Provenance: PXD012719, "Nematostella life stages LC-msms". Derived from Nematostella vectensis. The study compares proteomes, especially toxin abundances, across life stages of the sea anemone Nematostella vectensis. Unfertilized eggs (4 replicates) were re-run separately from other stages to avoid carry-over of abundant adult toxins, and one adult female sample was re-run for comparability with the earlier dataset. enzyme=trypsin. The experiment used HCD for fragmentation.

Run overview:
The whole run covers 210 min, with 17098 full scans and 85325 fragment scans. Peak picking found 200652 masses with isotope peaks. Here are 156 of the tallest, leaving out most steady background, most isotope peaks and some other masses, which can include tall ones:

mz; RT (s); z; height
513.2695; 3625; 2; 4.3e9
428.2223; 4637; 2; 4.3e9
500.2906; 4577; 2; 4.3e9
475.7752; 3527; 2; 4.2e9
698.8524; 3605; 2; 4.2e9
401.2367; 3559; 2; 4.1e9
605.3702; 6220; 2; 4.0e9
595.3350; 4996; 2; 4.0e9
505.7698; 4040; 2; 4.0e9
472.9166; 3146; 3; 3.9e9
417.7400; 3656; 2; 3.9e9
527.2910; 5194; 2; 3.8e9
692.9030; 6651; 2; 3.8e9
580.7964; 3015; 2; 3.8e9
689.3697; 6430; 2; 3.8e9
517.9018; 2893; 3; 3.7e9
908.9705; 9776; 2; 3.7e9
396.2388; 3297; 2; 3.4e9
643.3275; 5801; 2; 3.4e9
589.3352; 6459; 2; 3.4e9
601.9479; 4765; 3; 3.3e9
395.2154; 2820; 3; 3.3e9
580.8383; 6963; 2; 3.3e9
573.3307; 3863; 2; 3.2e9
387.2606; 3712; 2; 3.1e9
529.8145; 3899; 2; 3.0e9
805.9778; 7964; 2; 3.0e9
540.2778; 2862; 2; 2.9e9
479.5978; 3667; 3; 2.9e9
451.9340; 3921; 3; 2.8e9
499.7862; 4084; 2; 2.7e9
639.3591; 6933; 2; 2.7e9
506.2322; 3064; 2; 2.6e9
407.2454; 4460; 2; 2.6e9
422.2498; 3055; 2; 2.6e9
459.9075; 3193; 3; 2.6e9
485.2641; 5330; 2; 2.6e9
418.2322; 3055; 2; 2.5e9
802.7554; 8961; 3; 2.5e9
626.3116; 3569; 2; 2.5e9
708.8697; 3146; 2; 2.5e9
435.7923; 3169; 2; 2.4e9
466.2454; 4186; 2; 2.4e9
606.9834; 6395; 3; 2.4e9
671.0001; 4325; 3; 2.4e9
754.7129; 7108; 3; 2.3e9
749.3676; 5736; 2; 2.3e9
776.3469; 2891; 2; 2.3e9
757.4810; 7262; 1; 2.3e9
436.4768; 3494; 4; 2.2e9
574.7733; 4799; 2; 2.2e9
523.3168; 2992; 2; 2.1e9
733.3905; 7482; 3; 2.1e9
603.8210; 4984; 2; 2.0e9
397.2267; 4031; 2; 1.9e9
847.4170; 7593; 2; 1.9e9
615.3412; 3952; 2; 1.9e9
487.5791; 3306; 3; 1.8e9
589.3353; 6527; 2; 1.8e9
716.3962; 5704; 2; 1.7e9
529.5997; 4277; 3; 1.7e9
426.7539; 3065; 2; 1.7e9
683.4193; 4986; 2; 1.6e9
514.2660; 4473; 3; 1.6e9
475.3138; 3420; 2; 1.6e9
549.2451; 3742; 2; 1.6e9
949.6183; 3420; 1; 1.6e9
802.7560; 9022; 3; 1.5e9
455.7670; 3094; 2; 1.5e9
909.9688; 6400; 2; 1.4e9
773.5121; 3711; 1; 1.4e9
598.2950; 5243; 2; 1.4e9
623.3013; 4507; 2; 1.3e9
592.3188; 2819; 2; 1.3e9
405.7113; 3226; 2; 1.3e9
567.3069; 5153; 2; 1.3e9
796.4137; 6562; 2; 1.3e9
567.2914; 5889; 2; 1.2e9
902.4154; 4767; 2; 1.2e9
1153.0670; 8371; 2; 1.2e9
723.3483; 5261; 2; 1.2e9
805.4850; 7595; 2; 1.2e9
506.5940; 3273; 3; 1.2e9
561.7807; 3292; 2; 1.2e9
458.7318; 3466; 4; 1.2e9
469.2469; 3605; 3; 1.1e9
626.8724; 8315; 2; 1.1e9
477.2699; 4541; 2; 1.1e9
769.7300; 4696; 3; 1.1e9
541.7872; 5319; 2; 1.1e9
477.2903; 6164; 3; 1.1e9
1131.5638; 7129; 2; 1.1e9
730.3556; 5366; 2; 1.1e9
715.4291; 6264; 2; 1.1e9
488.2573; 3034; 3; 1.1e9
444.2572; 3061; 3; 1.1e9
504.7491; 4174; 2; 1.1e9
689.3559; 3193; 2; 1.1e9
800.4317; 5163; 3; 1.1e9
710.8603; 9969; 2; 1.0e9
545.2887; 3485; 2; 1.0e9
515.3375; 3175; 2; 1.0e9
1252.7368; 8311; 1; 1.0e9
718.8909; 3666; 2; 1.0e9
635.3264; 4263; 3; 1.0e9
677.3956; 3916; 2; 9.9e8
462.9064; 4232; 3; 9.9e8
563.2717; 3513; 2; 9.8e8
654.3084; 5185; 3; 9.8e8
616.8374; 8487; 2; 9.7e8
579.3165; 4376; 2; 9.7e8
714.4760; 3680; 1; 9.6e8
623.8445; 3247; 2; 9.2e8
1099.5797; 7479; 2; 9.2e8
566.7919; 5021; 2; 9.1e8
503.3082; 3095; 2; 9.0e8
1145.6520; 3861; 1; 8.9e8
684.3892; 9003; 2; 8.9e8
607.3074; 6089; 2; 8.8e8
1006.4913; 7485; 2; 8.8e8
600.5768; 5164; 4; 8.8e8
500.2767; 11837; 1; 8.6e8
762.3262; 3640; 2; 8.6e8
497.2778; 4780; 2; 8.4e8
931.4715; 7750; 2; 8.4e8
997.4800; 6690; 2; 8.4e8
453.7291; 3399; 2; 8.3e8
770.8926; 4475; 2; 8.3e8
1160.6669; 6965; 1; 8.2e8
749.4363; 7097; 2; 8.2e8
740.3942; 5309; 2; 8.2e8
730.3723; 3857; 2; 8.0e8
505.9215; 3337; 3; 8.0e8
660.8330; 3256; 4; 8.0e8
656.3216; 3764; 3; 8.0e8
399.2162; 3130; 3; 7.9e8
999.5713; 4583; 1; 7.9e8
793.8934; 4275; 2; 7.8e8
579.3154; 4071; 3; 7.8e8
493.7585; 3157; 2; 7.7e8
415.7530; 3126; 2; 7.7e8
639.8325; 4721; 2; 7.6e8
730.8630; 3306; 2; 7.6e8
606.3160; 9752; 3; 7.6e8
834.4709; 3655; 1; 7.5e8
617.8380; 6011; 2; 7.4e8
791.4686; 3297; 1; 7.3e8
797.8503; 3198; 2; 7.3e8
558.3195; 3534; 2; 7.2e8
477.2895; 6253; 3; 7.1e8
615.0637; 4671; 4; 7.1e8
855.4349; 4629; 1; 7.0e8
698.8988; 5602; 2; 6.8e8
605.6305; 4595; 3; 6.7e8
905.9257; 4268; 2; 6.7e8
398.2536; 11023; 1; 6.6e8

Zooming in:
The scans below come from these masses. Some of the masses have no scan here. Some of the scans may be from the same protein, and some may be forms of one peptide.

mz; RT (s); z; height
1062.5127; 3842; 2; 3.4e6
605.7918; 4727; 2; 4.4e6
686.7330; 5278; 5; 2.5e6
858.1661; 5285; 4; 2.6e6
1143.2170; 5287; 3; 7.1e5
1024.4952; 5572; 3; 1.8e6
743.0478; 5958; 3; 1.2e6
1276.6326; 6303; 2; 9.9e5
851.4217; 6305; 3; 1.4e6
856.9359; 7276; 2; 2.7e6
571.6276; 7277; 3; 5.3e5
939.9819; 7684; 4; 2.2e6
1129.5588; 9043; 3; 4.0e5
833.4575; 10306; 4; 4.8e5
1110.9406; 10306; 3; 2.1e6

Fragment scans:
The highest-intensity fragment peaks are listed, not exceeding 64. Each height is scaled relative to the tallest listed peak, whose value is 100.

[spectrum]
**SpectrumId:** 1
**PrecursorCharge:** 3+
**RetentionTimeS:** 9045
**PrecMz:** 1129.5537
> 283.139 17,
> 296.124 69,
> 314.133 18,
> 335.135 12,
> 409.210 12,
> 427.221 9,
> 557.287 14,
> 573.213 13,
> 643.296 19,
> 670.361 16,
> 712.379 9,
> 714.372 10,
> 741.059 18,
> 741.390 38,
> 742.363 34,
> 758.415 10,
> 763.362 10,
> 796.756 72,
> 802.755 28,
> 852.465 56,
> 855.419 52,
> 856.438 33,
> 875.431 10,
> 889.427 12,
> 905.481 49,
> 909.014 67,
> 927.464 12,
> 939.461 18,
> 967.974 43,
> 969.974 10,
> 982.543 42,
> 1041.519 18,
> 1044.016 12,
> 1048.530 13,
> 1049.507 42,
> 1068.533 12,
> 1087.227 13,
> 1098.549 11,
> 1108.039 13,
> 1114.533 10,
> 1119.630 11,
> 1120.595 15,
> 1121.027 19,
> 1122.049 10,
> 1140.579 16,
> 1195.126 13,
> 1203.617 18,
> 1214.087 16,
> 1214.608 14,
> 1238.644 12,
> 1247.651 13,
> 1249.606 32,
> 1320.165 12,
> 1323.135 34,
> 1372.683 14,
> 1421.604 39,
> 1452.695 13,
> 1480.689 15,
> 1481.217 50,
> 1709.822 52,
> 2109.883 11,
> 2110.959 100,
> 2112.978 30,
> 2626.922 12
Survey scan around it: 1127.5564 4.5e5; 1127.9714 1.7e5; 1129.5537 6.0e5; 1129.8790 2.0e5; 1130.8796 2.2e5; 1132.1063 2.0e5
Fragment assignments: y(5) 557.287, y(6) +L 670.361, y(7) +W 856.438, y(8) +A 927.464, y(9) +N 1041.519, y(10) +V 1140.579, y(16) 1709.822, y(16)++ 855.419, y(18)++ +PA 939.461, y(19)++ +G 967.974, y(20)++ +Y 1049.507, y(23)++ +SLE 1214.087, y(24)++ +A 1249.606, y(25)++ +F 1323.135, y(26)++ +V 1372.683, y(28)++ +SE 1480.689, b(3) +DPT 314.133, b(4) +I 427.221, b(6) +SE 643.296, b(7) +V 742.363, b(8) +F 889.427, b(13) 1452.695, b(3)-H2O 296.124, b(4)-H2O 409.210
Sequence: DPTISEVFASLEYGPAPEASNAVNAWLTSHGR (confidence 0.90)
From: Aldehyde dehydrogenase domain-containing protein (NEMVEDRAFT_v1g235302, A7SDD6)

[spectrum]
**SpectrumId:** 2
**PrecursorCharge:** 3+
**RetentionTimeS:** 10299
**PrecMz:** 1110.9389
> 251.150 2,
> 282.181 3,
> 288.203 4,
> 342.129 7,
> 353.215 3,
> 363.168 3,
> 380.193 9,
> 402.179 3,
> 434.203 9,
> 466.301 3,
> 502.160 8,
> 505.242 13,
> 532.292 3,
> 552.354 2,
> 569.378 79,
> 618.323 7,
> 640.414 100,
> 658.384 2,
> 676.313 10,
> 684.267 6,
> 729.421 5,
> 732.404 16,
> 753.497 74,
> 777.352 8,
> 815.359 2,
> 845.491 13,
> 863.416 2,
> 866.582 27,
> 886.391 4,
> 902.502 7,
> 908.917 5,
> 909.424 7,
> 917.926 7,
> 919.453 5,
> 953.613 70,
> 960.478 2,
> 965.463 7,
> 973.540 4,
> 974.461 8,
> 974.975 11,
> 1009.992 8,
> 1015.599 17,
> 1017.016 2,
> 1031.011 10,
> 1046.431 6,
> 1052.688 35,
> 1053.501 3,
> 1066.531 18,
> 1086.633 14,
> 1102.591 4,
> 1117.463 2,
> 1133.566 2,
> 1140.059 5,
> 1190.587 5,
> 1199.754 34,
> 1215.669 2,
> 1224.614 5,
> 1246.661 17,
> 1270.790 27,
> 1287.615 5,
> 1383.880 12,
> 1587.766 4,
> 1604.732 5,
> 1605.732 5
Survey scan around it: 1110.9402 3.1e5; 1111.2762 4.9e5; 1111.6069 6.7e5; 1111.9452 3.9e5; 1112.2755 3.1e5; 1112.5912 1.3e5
Fragment assignments: y(2) +IR 288.203, y(5) +PAI 569.378, y(6) +A 640.414, y(7) +L 753.497, y(8) +L 866.582, y(9) +S 953.613, y(10) +V 1052.688, y(11) +F 1199.754, y(12) +A 1270.790, y(13) +L 1383.880, b(2) +IH 251.150, b(3) +E 380.193, b(7) 732.404, b(8) +I 845.491, b(9) +G 902.502, b(10) +I 1015.599, b(11) +A 1086.633, b(12) +C[Carbamidomethyl] 1246.661, b(17)++ 917.926, b(18)++ +L 974.461, b(19)++ +L 1031.011, b(20)++ +A 1066.531, b(21)++ +F 1140.059, y(5)-NH3 552.354, b(17)-H2O++ 908.917, b(18)-H2O++ 965.463, internal-LAP 282.181, internal-PDE 342.129, internal-PVGV 353.215, internal-GIAC[Carbamidomethyl] 402.179, internal-PVGVI 466.301, internal-C[Carbamidomethyl]PDE 502.160, b(17)-H2O++ 13C 909.424
Sequence: IHEPVGVIGIAC[Carbamidomethyl]PDEC[Carbamidomethyl]SLLAFVSLLAPAIIR (confidence 0.99)
From: Aldehyde dehydrogenase domain-containing protein (NEMVEDRAFT_v1g235302, A7SDD6)

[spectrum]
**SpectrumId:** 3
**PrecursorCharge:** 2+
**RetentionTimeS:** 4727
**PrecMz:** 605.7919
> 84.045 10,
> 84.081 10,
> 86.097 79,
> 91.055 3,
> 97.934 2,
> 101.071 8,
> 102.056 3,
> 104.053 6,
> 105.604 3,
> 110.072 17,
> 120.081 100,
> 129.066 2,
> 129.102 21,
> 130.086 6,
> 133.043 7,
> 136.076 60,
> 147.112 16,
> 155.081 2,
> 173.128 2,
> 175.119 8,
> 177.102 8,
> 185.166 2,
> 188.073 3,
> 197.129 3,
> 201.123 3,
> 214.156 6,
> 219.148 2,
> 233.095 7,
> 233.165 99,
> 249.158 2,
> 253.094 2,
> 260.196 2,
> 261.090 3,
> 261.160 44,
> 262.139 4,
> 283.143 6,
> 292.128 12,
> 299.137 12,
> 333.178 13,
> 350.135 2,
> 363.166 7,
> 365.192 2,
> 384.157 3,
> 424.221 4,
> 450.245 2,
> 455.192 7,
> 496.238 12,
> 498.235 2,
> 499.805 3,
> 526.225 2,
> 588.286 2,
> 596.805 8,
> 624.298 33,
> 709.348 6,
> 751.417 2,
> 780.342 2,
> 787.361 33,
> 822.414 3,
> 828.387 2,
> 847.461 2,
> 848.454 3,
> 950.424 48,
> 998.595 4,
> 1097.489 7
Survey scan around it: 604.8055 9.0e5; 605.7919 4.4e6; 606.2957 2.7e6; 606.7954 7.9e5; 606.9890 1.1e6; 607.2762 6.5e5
Fragment assignments: y(1) +K 147.112, y(2) +D 262.139, y(3) +A 333.178, y(4) +Y 496.238, y(6) +GA 624.298, y(7) +Y 787.361, y(8) +Y 950.424, y(9) +F 1097.489, b(2) +LF 261.160, b(3) +Y 424.221, y(1)-H2O 129.102, y(1)-NH3 130.086, a(2) 233.165, internal-GA-CO 101.071, internal-GA 129.066, internal-YGA 292.128, internal-YAD 350.135, internal-GAYA 363.166, internal-YYG 384.157, internal-YYGA 455.192, imm(K-NH3) 84.081, imm(L/I) 86.097, imm(F) 120.081, imm(Y) 136.076
Sequence: LFYYGAYADK (confidence 0.99)
From: Aldehyde dehydrogenase domain-containing protein (NEMVEDRAFT_v1g235302, A7SDD6)

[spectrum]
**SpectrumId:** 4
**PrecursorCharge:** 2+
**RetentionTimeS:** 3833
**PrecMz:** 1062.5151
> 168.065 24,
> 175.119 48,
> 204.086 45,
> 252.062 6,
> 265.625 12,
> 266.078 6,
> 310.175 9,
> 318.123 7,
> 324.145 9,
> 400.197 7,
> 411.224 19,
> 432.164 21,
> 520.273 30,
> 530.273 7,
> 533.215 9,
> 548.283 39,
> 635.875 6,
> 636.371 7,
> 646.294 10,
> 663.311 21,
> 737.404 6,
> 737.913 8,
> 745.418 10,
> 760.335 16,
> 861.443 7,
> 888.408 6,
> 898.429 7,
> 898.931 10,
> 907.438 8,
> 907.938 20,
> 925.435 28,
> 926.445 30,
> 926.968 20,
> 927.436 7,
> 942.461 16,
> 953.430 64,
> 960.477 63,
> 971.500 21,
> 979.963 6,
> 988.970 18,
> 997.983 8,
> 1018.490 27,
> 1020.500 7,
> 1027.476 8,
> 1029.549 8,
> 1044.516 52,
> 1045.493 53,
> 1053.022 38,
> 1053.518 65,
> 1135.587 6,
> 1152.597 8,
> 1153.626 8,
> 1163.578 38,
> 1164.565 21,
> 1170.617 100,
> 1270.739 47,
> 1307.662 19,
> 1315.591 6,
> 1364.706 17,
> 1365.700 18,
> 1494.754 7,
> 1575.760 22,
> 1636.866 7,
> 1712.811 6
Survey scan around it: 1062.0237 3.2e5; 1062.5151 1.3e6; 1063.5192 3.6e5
Fragment assignments: y(2) +YK 310.175, y(3) +T 411.224, y(4) +H 548.283, y(5) +D 663.311, y(8) +PSI 960.477, y(10) +PL 1170.617, y(11) +H 1307.662, y(12) +G 1364.706, b(10) 953.430, b(12) +PL 1163.578, b(16) 1575.760, b(17) +H 1712.811, b(18)++ +T 907.438, b(19)++ +Y 988.970, y(4)-H2O 530.273, y(8)-H2O 942.461, y(10)-H2O 1152.597, b(18)-H2O++ 898.429, b(19)-H2O++ 979.963, a(10) 925.435, prec-H2O++ 1053.022, prec-NH3++ 1053.518, b(18)-H2O++ 13C 898.931, b(18)++ 13C 907.938, a(10) 13C 926.445, y(12) 13C 1365.700
Sequence: AAETGSLEGHPLPSIDHTYK with an M+1 precursor (confidence 0.90)
From: Aldehyde dehydrogenase domain-containing protein (NEMVEDRAFT_v1g235302, A7SDD6)

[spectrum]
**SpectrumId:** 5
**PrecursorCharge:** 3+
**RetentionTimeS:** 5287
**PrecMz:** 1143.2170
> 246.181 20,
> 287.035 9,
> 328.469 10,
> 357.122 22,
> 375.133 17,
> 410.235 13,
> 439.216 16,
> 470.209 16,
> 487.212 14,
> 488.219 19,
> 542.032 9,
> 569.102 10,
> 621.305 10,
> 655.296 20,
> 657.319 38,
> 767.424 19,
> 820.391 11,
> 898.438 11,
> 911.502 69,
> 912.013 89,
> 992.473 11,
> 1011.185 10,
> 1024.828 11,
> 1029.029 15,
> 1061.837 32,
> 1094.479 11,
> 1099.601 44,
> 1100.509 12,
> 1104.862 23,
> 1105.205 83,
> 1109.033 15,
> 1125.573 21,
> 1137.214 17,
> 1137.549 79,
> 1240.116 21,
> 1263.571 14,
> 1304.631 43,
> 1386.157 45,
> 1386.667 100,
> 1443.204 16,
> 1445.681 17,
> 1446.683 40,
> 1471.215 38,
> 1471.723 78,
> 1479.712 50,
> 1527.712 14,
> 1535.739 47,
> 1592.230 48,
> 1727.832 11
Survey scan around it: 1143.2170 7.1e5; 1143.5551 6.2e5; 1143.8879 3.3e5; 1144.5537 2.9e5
Fragment assignments: y(2) +VK 246.181, y(17)++ 1029.029, y(18)++ +C[Carbamidomethyl] 1109.033, y(20)++ +YV 1240.116, y(21)++ +E 1304.631, y(22)++ +Y 1386.157, y(24)++ +GL 1471.215, y(25)++ +E 1535.739, b(5) 487.212, b(7) +GL 657.319, b(8) +Y 820.391, b(10)-H2O 1094.479, prec-H2O+++ 1137.214, prec-NH3+++ 1137.549, y(22)++ 13C 1386.667, y(24)++ 13C 1471.723
Sequence: DGGKEGLYEYVC[Carbamidomethyl]PTWQERPRPQIGSYDVK (confidence 0.90)
From: Aldehyde dehydrogenase domain-containing protein (NEMVEDRAFT_v1g235302, A7SDD6)

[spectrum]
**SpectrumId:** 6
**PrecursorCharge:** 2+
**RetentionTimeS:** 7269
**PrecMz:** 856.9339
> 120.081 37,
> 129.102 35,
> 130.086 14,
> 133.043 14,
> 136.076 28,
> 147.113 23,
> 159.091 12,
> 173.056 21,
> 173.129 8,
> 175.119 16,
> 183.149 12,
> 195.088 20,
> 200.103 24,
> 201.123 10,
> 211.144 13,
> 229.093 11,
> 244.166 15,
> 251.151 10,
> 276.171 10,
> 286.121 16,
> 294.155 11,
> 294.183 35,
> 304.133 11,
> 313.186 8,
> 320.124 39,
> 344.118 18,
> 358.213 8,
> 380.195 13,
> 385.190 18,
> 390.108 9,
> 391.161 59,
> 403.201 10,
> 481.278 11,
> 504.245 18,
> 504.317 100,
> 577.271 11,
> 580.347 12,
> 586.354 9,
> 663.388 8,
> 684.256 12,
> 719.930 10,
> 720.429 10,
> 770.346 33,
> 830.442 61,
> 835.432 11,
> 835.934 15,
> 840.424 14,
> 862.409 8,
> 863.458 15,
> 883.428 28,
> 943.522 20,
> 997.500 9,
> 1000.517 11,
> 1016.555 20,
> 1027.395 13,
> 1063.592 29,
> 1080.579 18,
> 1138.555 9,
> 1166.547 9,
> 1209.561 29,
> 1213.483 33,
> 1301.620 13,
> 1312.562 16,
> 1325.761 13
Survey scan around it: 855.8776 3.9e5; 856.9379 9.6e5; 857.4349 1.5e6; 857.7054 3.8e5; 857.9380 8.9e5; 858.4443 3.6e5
Fragment assignments: y(1) +R 175.119, y(7) 862.409, y(9) +YL 1138.555, y(10) +Y 1301.620, b(2) +AQ 200.103, b(3) +I 313.186, imm(Y) 136.076
Sequence: AQIVYYLAENLEMR (confidence 0.90)
From: Aldehyde dehydrogenase domain-containing protein (NEMVEDRAFT_v1g235302, A7SDD6)

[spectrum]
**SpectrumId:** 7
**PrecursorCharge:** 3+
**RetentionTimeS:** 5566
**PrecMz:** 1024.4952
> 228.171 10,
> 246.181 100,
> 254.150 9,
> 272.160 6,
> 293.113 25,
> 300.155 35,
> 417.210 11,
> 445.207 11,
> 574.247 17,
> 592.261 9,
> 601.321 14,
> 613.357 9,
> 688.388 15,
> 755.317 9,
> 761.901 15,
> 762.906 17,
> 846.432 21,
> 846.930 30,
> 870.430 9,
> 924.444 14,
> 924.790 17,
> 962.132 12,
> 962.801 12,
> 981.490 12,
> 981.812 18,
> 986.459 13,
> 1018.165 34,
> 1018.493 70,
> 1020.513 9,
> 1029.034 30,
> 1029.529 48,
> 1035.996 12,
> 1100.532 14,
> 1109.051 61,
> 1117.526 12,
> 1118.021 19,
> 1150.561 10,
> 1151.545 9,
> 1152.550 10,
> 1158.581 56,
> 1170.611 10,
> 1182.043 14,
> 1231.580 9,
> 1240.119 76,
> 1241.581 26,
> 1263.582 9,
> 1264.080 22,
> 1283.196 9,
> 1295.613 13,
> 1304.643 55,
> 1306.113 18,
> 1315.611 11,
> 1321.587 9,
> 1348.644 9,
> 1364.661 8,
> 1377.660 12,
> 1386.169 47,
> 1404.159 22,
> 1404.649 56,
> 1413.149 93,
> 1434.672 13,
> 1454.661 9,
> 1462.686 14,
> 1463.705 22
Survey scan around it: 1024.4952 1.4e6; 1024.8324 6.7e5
Fragment assignments: y(2) +VK 246.181, y(17)++ 1029.034, y(18)++ +C[Carbamidomethyl] 1109.051, y(19)++ +V 1158.581, y(20)++ +Y 1240.119, y(21)++ +E 1304.643, y(22)++ +Y 1386.169, y(22)+++ 924.444, b(3) +EGL 300.155, b(5) +YE 592.261, b(6) +Y 755.317, b(23)++ 1413.149, b(24)++ +V 1462.686, y(2)-H2O 228.171, y(17)-NH3++ 1020.513, y(18)-NH3++ 1100.532, y(21)-H2O++ 1295.613, y(22)-NH3++ 1377.660, b(4)-H2O 445.207, b(5)-H2O 574.247, b(23)-H2O++ 1404.159, b(23)-NH3++ 1404.649, a(3) 272.160, prec-H2O+++ 1018.165, prec-NH3+++ 1018.493, internal-YE 293.113, y(17)++ 13C 1029.529
Sequence: EGLYEYVC[Carbamidomethyl]PTWQERPRPQIGSYDVK with an M+1 precursor (confidence 0.90)
From: Aldehyde dehydrogenase domain-containing protein (NEMVEDRAFT_v1g235302, A7SDD6)

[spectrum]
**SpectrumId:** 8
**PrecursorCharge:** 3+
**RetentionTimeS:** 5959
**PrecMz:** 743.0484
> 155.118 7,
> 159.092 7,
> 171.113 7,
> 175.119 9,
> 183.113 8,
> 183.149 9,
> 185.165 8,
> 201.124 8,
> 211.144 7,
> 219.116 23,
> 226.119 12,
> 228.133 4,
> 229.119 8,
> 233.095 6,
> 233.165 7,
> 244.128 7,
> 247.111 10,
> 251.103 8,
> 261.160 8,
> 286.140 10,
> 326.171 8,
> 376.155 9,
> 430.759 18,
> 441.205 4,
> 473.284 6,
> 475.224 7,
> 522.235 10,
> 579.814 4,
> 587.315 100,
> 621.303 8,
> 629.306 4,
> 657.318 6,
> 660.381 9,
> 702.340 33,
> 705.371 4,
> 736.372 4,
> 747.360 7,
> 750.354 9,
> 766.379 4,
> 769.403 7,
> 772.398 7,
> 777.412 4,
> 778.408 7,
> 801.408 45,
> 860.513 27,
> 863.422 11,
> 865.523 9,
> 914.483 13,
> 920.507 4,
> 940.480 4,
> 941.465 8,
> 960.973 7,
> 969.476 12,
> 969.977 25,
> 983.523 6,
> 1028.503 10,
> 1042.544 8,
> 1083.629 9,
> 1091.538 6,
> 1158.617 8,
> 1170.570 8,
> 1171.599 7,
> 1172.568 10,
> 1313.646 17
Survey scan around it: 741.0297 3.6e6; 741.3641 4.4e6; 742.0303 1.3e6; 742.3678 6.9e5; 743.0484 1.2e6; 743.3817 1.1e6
Fragment assignments: y(5) 587.315, y(6) +D 702.340, y(7) +V 801.408, y(8) +I 914.483, y(10) +GA 1042.544, b(2) +LG 171.113, b(3) +D 286.140, b(13) 1313.646, b(13)++ 657.318, y(14)-NH3++ 736.372, internal-DPL 326.171, internal-PSQQ 441.205
Sequence: LGDPLDKSIDMGAIVDPSQQK (confidence 0.90)
From: Aldehyde dehydrogenase domain-containing protein (NEMVEDRAFT_v1g235302, A7SDD6)

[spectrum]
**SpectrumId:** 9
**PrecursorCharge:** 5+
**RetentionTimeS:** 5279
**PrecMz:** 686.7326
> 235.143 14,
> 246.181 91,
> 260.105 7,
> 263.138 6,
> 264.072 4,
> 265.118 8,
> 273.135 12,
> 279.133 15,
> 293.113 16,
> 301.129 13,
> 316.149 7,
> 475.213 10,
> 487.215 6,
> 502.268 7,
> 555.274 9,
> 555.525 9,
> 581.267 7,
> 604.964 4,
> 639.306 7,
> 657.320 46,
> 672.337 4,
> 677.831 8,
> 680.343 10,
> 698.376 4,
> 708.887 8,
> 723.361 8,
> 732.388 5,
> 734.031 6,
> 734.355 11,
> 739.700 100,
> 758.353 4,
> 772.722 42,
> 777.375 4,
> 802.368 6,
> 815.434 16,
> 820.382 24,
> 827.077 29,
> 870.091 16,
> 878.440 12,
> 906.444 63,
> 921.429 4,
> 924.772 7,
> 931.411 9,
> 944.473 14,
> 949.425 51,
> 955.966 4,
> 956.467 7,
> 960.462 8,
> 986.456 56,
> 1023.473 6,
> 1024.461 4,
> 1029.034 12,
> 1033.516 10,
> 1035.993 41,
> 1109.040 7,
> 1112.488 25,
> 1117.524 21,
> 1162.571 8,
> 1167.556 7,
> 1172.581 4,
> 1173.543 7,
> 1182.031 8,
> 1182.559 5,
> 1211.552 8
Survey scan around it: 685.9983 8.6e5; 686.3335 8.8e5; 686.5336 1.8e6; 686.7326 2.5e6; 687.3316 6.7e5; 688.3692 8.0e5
Fragment assignments: y(2) +VK 246.181, y(17)++ 1029.034, y(18)++ +C[Carbamidomethyl] 1109.040, y(18)+++ 739.700, y(19)+++ +V 772.722, y(20)+++ +Y 827.077, y(21)+++ +E 870.091, b(5) 487.215, b(7) +GL 657.320, b(8) +Y 820.382, b(9) +E 949.425, b(9)++ 475.213, b(10) +Y 1112.488, b(11) +V 1211.552, b(7)-H2O 639.306, b(8)-H2O 802.368, b(9)-H2O 931.411, a(9) 921.429, internal-YV-CO 235.143, internal-VC[Carbamidomethyl] 260.105, internal-YV 263.138, internal-YE-CO 265.118, internal-YE 293.113
Sequence: DGGKEGLYEYVC[Carbamidomethyl]PTWQERPRPQIGSYDVK with an M+2 precursor (confidence 0.90)
From: Aldehyde dehydrogenase domain-containing protein (NEMVEDRAFT_v1g235302, A7SDD6)

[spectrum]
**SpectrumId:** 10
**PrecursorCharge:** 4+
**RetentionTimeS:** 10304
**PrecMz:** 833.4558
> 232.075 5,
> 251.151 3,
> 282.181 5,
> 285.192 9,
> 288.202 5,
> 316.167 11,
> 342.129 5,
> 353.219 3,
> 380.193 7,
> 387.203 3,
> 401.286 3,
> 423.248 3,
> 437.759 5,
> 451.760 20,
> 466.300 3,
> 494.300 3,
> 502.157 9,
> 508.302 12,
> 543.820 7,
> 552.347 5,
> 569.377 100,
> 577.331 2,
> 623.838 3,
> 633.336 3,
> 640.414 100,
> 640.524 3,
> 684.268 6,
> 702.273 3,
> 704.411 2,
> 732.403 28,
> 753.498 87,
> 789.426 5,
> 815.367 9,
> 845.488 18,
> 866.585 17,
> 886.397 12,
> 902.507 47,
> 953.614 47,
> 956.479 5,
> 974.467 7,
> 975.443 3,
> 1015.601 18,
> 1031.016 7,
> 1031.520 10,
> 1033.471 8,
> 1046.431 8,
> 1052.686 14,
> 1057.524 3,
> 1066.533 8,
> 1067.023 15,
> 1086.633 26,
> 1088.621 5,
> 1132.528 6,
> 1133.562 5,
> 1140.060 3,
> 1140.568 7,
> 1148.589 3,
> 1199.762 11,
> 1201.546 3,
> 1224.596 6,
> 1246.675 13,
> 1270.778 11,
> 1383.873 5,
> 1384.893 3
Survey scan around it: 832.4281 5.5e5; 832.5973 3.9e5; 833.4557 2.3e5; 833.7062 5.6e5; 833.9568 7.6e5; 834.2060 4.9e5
The same neutral mass as scan 2, at another charge and at about the same time. The peaks in common include scan 2's y(6), y(7), y(8), y(9), y(10), y(11), y(12) and y(13).
Fragment assignments: y(2) +IR 288.202, y(3) +I 401.286, y(5) +PA 569.377, y(5)++ 285.192, y(6) +A 640.414, y(7) +L 753.498, y(8) +L 866.585, y(9) +S 953.614, y(10) +V 1052.686, y(11) +F 1199.762, y(12) +A 1270.778, y(13) +L 1383.873, b(2) +IH 251.151, b(3) +E 380.193, b(6) +PVG 633.336, b(7) +V 732.403, b(8) +I 845.488, b(8)++ 423.248, b(9) +G 902.507, b(9)++ 451.760, b(10) +I 1015.601, b(10)++ 508.302, b(11) +A 1086.633, b(11)++ 543.820, b(12) +C[Carbamidomethyl] 1246.675, b(12)++ 623.838, b(18)++ 974.467, b(19)++ +L 1031.016, b(20)++ +A 1066.533, b(21)++ +F 1140.060, y(5)-NH3 552.347, b(20)-H2O++ 1057.524, a(7) 704.411, internal-AC[Carbamidomethyl] 232.075, internal-LAP 282.181, internal-PDE 342.129, internal-PVGV 353.219, internal-PVGVI 466.300, internal-C[Carbamidomethyl]PDE 502.157, internal-PDEC[Carbamidomethyl]SL 702.273, b(19)++ 13C 1031.520, b(21)++ 13C 1140.568
Sequence: IHEPVGVIGIAC[Carbamidomethyl]PDEC[Carbamidomethyl]SLLAFVSLLAPAIIR (confidence 0.99)
From: Aldehyde dehydrogenase domain-containing protein (NEMVEDRAFT_v1g235302, A7SDD6)

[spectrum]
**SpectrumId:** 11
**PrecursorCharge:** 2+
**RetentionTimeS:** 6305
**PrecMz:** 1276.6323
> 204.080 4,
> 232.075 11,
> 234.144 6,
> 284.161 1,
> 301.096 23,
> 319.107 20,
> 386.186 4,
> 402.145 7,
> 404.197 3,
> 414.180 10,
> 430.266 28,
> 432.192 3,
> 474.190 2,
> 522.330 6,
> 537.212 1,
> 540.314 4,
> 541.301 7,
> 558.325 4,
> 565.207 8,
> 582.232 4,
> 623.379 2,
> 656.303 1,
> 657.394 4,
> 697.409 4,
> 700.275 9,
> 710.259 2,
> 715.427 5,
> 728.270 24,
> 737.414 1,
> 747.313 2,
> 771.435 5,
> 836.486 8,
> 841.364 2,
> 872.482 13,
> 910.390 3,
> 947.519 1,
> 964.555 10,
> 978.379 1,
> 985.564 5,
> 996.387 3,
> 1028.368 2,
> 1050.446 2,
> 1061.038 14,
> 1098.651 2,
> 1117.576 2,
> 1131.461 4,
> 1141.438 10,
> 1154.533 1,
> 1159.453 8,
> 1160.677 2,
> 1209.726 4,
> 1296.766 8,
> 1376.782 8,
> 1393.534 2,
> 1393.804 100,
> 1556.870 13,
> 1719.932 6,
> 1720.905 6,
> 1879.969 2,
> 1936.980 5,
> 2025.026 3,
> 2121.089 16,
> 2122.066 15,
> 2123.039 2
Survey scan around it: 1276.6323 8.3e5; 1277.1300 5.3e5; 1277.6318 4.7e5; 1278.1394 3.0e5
Fragment assignments: y(2) +SK 234.144, y(4) +PV 430.266, y(5) +Q 558.325, y(6) +V 657.394, y(7) +N 771.435, y(8) +T 872.482, y(9) +I 985.564, y(10) +L 1098.651, y(13) +PPT 1393.804, y(13)++ 697.409, y(14) +Y 1556.870, y(15) +Y 1719.932, y(16) +C[Carbamidomethyl] 1879.969, y(17) +G 1936.980, y(19)++ +PS 1061.038, y(20)++ +L 1117.576, b(2) +C[Carbamidomethyl]A 232.075, b(3) +S 319.107, b(4) +L 432.192, b(9) 996.387, b(10) +Y 1159.453, y(5)-H2O 540.314, y(5)-NH3 541.301, y(13)-NH3 1376.782, b(3)-H2O 301.096, b(4)-H2O 414.180, b(9)-H2O 978.379, b(10)-H2O 1141.438, a(2) 204.080, a(4) 404.197, a(10) 1131.461, internal-PVS 284.161, internal-PSGC[Carbamidomethyl] 402.145, internal-PPTLI 522.330, internal-PSGC[Carbamidomethyl]Y 565.207, internal-PPTLIT 623.379, internal-PSGC[Carbamidomethyl]YY 728.270
Sequence: C[Carbamidomethyl]ASLPSGC[Carbamidomethyl]YYPPTLITNVQPVSK (confidence 0.99)
From: Aldehyde dehydrogenase domain-containing protein (NEMVEDRAFT_v1g235302, A7SDD6)

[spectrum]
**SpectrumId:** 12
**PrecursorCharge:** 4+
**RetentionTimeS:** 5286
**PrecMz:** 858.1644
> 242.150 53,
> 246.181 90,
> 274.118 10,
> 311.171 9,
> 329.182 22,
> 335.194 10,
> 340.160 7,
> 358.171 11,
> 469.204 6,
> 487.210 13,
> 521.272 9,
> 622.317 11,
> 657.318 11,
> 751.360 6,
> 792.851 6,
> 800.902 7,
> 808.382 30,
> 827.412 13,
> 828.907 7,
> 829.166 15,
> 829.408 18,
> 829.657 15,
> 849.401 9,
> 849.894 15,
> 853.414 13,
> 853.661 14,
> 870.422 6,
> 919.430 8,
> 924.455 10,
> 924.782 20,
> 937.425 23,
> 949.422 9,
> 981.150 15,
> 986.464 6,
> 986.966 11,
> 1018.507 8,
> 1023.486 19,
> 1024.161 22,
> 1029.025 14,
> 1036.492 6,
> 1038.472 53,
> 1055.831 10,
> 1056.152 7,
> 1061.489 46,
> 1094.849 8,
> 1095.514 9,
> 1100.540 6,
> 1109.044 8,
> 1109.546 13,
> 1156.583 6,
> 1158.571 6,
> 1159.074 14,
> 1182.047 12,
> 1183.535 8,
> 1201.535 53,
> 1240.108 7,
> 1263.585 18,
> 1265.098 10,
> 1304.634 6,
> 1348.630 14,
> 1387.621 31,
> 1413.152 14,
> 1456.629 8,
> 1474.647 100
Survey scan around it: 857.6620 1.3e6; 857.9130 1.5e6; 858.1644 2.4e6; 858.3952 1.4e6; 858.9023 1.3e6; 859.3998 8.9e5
Fragment assignments: y(2) +VK 246.181, y(17)++ 1029.025, y(18)++ +C[Carbamidomethyl] 1109.044, y(19)++ +V 1158.571, y(20)++ +Y 1240.108, y(21)++ +E 1304.634, y(22)+++ +Y 924.455, y(24)+++ +GL 981.150, y(25)+++ +E 1024.161, y(28)++++ +GGK 828.907, b(4) 358.171, b(5) +E 487.210, b(7) +GL 657.318, b(9) +YE 949.422, b(27)+++ 1061.489, y(18)-NH3++ 1100.540, b(4)-H2O 340.160, b(5)-H2O 469.204, prec-NH3++++ 853.414, prec-NH3++++ 13C 853.661, y(22)+++ 13C 924.782, y(18)++ 13C 1109.546, y(19)++ 13C 1159.074
Sequence: DGGKEGLYEYVC[Carbamidomethyl]PTWQERPRPQIGSYDVK with an M+2 precursor (confidence 0.90)
From: Aldehyde dehydrogenase domain-containing protein (NEMVEDRAFT_v1g235302, A7SDD6)

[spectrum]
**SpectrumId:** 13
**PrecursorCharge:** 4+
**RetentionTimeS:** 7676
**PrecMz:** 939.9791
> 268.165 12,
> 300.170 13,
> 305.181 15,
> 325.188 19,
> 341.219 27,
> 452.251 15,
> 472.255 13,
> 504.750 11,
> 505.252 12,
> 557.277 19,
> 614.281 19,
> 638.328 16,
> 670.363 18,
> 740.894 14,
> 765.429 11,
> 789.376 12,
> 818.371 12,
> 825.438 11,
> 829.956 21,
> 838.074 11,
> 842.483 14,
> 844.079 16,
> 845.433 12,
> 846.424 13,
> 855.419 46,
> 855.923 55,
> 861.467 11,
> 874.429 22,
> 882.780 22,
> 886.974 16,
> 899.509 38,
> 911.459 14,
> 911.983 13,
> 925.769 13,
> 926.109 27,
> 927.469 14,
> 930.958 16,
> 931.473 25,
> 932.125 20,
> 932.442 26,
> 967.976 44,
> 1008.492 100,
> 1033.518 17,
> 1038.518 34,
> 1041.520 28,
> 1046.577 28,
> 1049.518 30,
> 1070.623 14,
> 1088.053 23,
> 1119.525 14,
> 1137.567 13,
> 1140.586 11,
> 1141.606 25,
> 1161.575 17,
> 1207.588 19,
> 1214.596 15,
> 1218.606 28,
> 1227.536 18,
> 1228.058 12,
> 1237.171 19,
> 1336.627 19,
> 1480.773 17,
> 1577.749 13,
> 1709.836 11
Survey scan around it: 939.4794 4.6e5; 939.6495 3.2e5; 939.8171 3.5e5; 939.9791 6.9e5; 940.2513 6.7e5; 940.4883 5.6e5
Fragment assignments: y(5) 557.277, y(6) +L 670.363, y(8) +AW 927.469, y(9) +N 1041.520, y(10) +V 1140.586, y(16) 1709.836, y(16)++ 855.419, y(19)++ +GPA 967.976, y(20)++ +Y 1049.518, y(34)++++ 911.459, b(14)++ 765.429, b(15)++ +E 829.956, y(16)-H2O++ 846.424, y(18)-NH3++ 930.958, y(22)-H2O++ 1161.575, b(17)-NH3++ 931.473, internal-AWLT 472.255, y(16)++ 13C 855.923
Sequence: LKKDPTISEVFASLEYGPAPEASNAVNAWLTSHGR with an M+1 precursor (confidence 0.90)
From: Aldehyde dehydrogenase domain-containing protein (NEMVEDRAFT_v1g235302, A7SDD6)

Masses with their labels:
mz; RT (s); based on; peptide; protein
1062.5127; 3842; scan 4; AAETGSLEGHPLPSIDHTYK with an M+1 precursor; Aldehyde dehydrogenase domain-containing protein (A7SDD6)
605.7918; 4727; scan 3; LFYYGAYADK; Aldehyde dehydrogenase domain-containing protein (A7SDD6)
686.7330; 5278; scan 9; DGGKEGLYEYVC[Carbamidomethyl]PTWQERPRPQIGSYDVK with an M+2 precursor; Aldehyde dehydrogenase domain-containing protein (A7SDD6)
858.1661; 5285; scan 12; DGGKEGLYEYVC[Carbamidomethyl]PTWQERPRPQIGSYDVK with an M+2 precursor; Aldehyde dehydrogenase domain-containing protein (A7SDD6)
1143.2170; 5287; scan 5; DGGKEGLYEYVC[Carbamidomethyl]PTWQERPRPQIGSYDVK; Aldehyde dehydrogenase domain-containing protein (A7SDD6)
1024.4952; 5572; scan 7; EGLYEYVC[Carbamidomethyl]PTWQERPRPQIGSYDVK with an M+1 precursor; Aldehyde dehydrogenase domain-containing protein (A7SDD6)
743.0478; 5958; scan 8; LGDPLDKSIDMGAIVDPSQQK; Aldehyde dehydrogenase domain-containing protein (A7SDD6)
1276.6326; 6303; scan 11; C[Carbamidomethyl]ASLPSGC[Carbamidomethyl]YYPPTLITNVQPVSK; Aldehyde dehydrogenase domain-containing protein (A7SDD6)
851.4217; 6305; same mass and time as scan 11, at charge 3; C[Carbamidomethyl]ASLPSGC[Carbamidomethyl]YYPPTLITNVQPVSK; Aldehyde dehydrogenase domain-containing protein (A7SDD6)
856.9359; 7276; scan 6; AQIVYYLAENLEMR; Aldehyde dehydrogenase domain-containing protein (A7SDD6)
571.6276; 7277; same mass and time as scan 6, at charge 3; AQIVYYLAENLEMR; Aldehyde dehydrogenase domain-containing protein (A7SDD6)
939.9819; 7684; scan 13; LKKDPTISEVFASLEYGPAPEASNAVNAWLTSHGR with an M+1 precursor; Aldehyde dehydrogenase domain-containing protein (A7SDD6)
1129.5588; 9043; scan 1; DPTISEVFASLEYGPAPEASNAVNAWLTSHGR; Aldehyde dehydrogenase domain-containing protein (A7SDD6)
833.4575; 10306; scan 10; IHEPVGVIGIAC[Carbamidomethyl]PDEC[Carbamidomethyl]SLLAFVSLLAPAIIR; Aldehyde dehydrogenase domain-containing protein (A7SDD6)
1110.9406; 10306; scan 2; IHEPVGVIGIAC[Carbamidomethyl]PDEC[Carbamidomethyl]SLLAFVSLLAPAIIR; Aldehyde dehydrogenase domain-containing protein (A7SDD6)

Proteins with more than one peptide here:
- Scans 1, 2, 3, 4, 5, 6, 7, 8, 9, 10, 11, 12 and 13: 10 peptides of Aldehyde dehydrogenase domain-containing protein (NEMVEDRAFT_v1g235302, A7SDD6). These scans cover residues 25-59, 357-377, 397-419, 501-529, 549-568, 628-641, 671-680 and 697-727 of its 847 residues.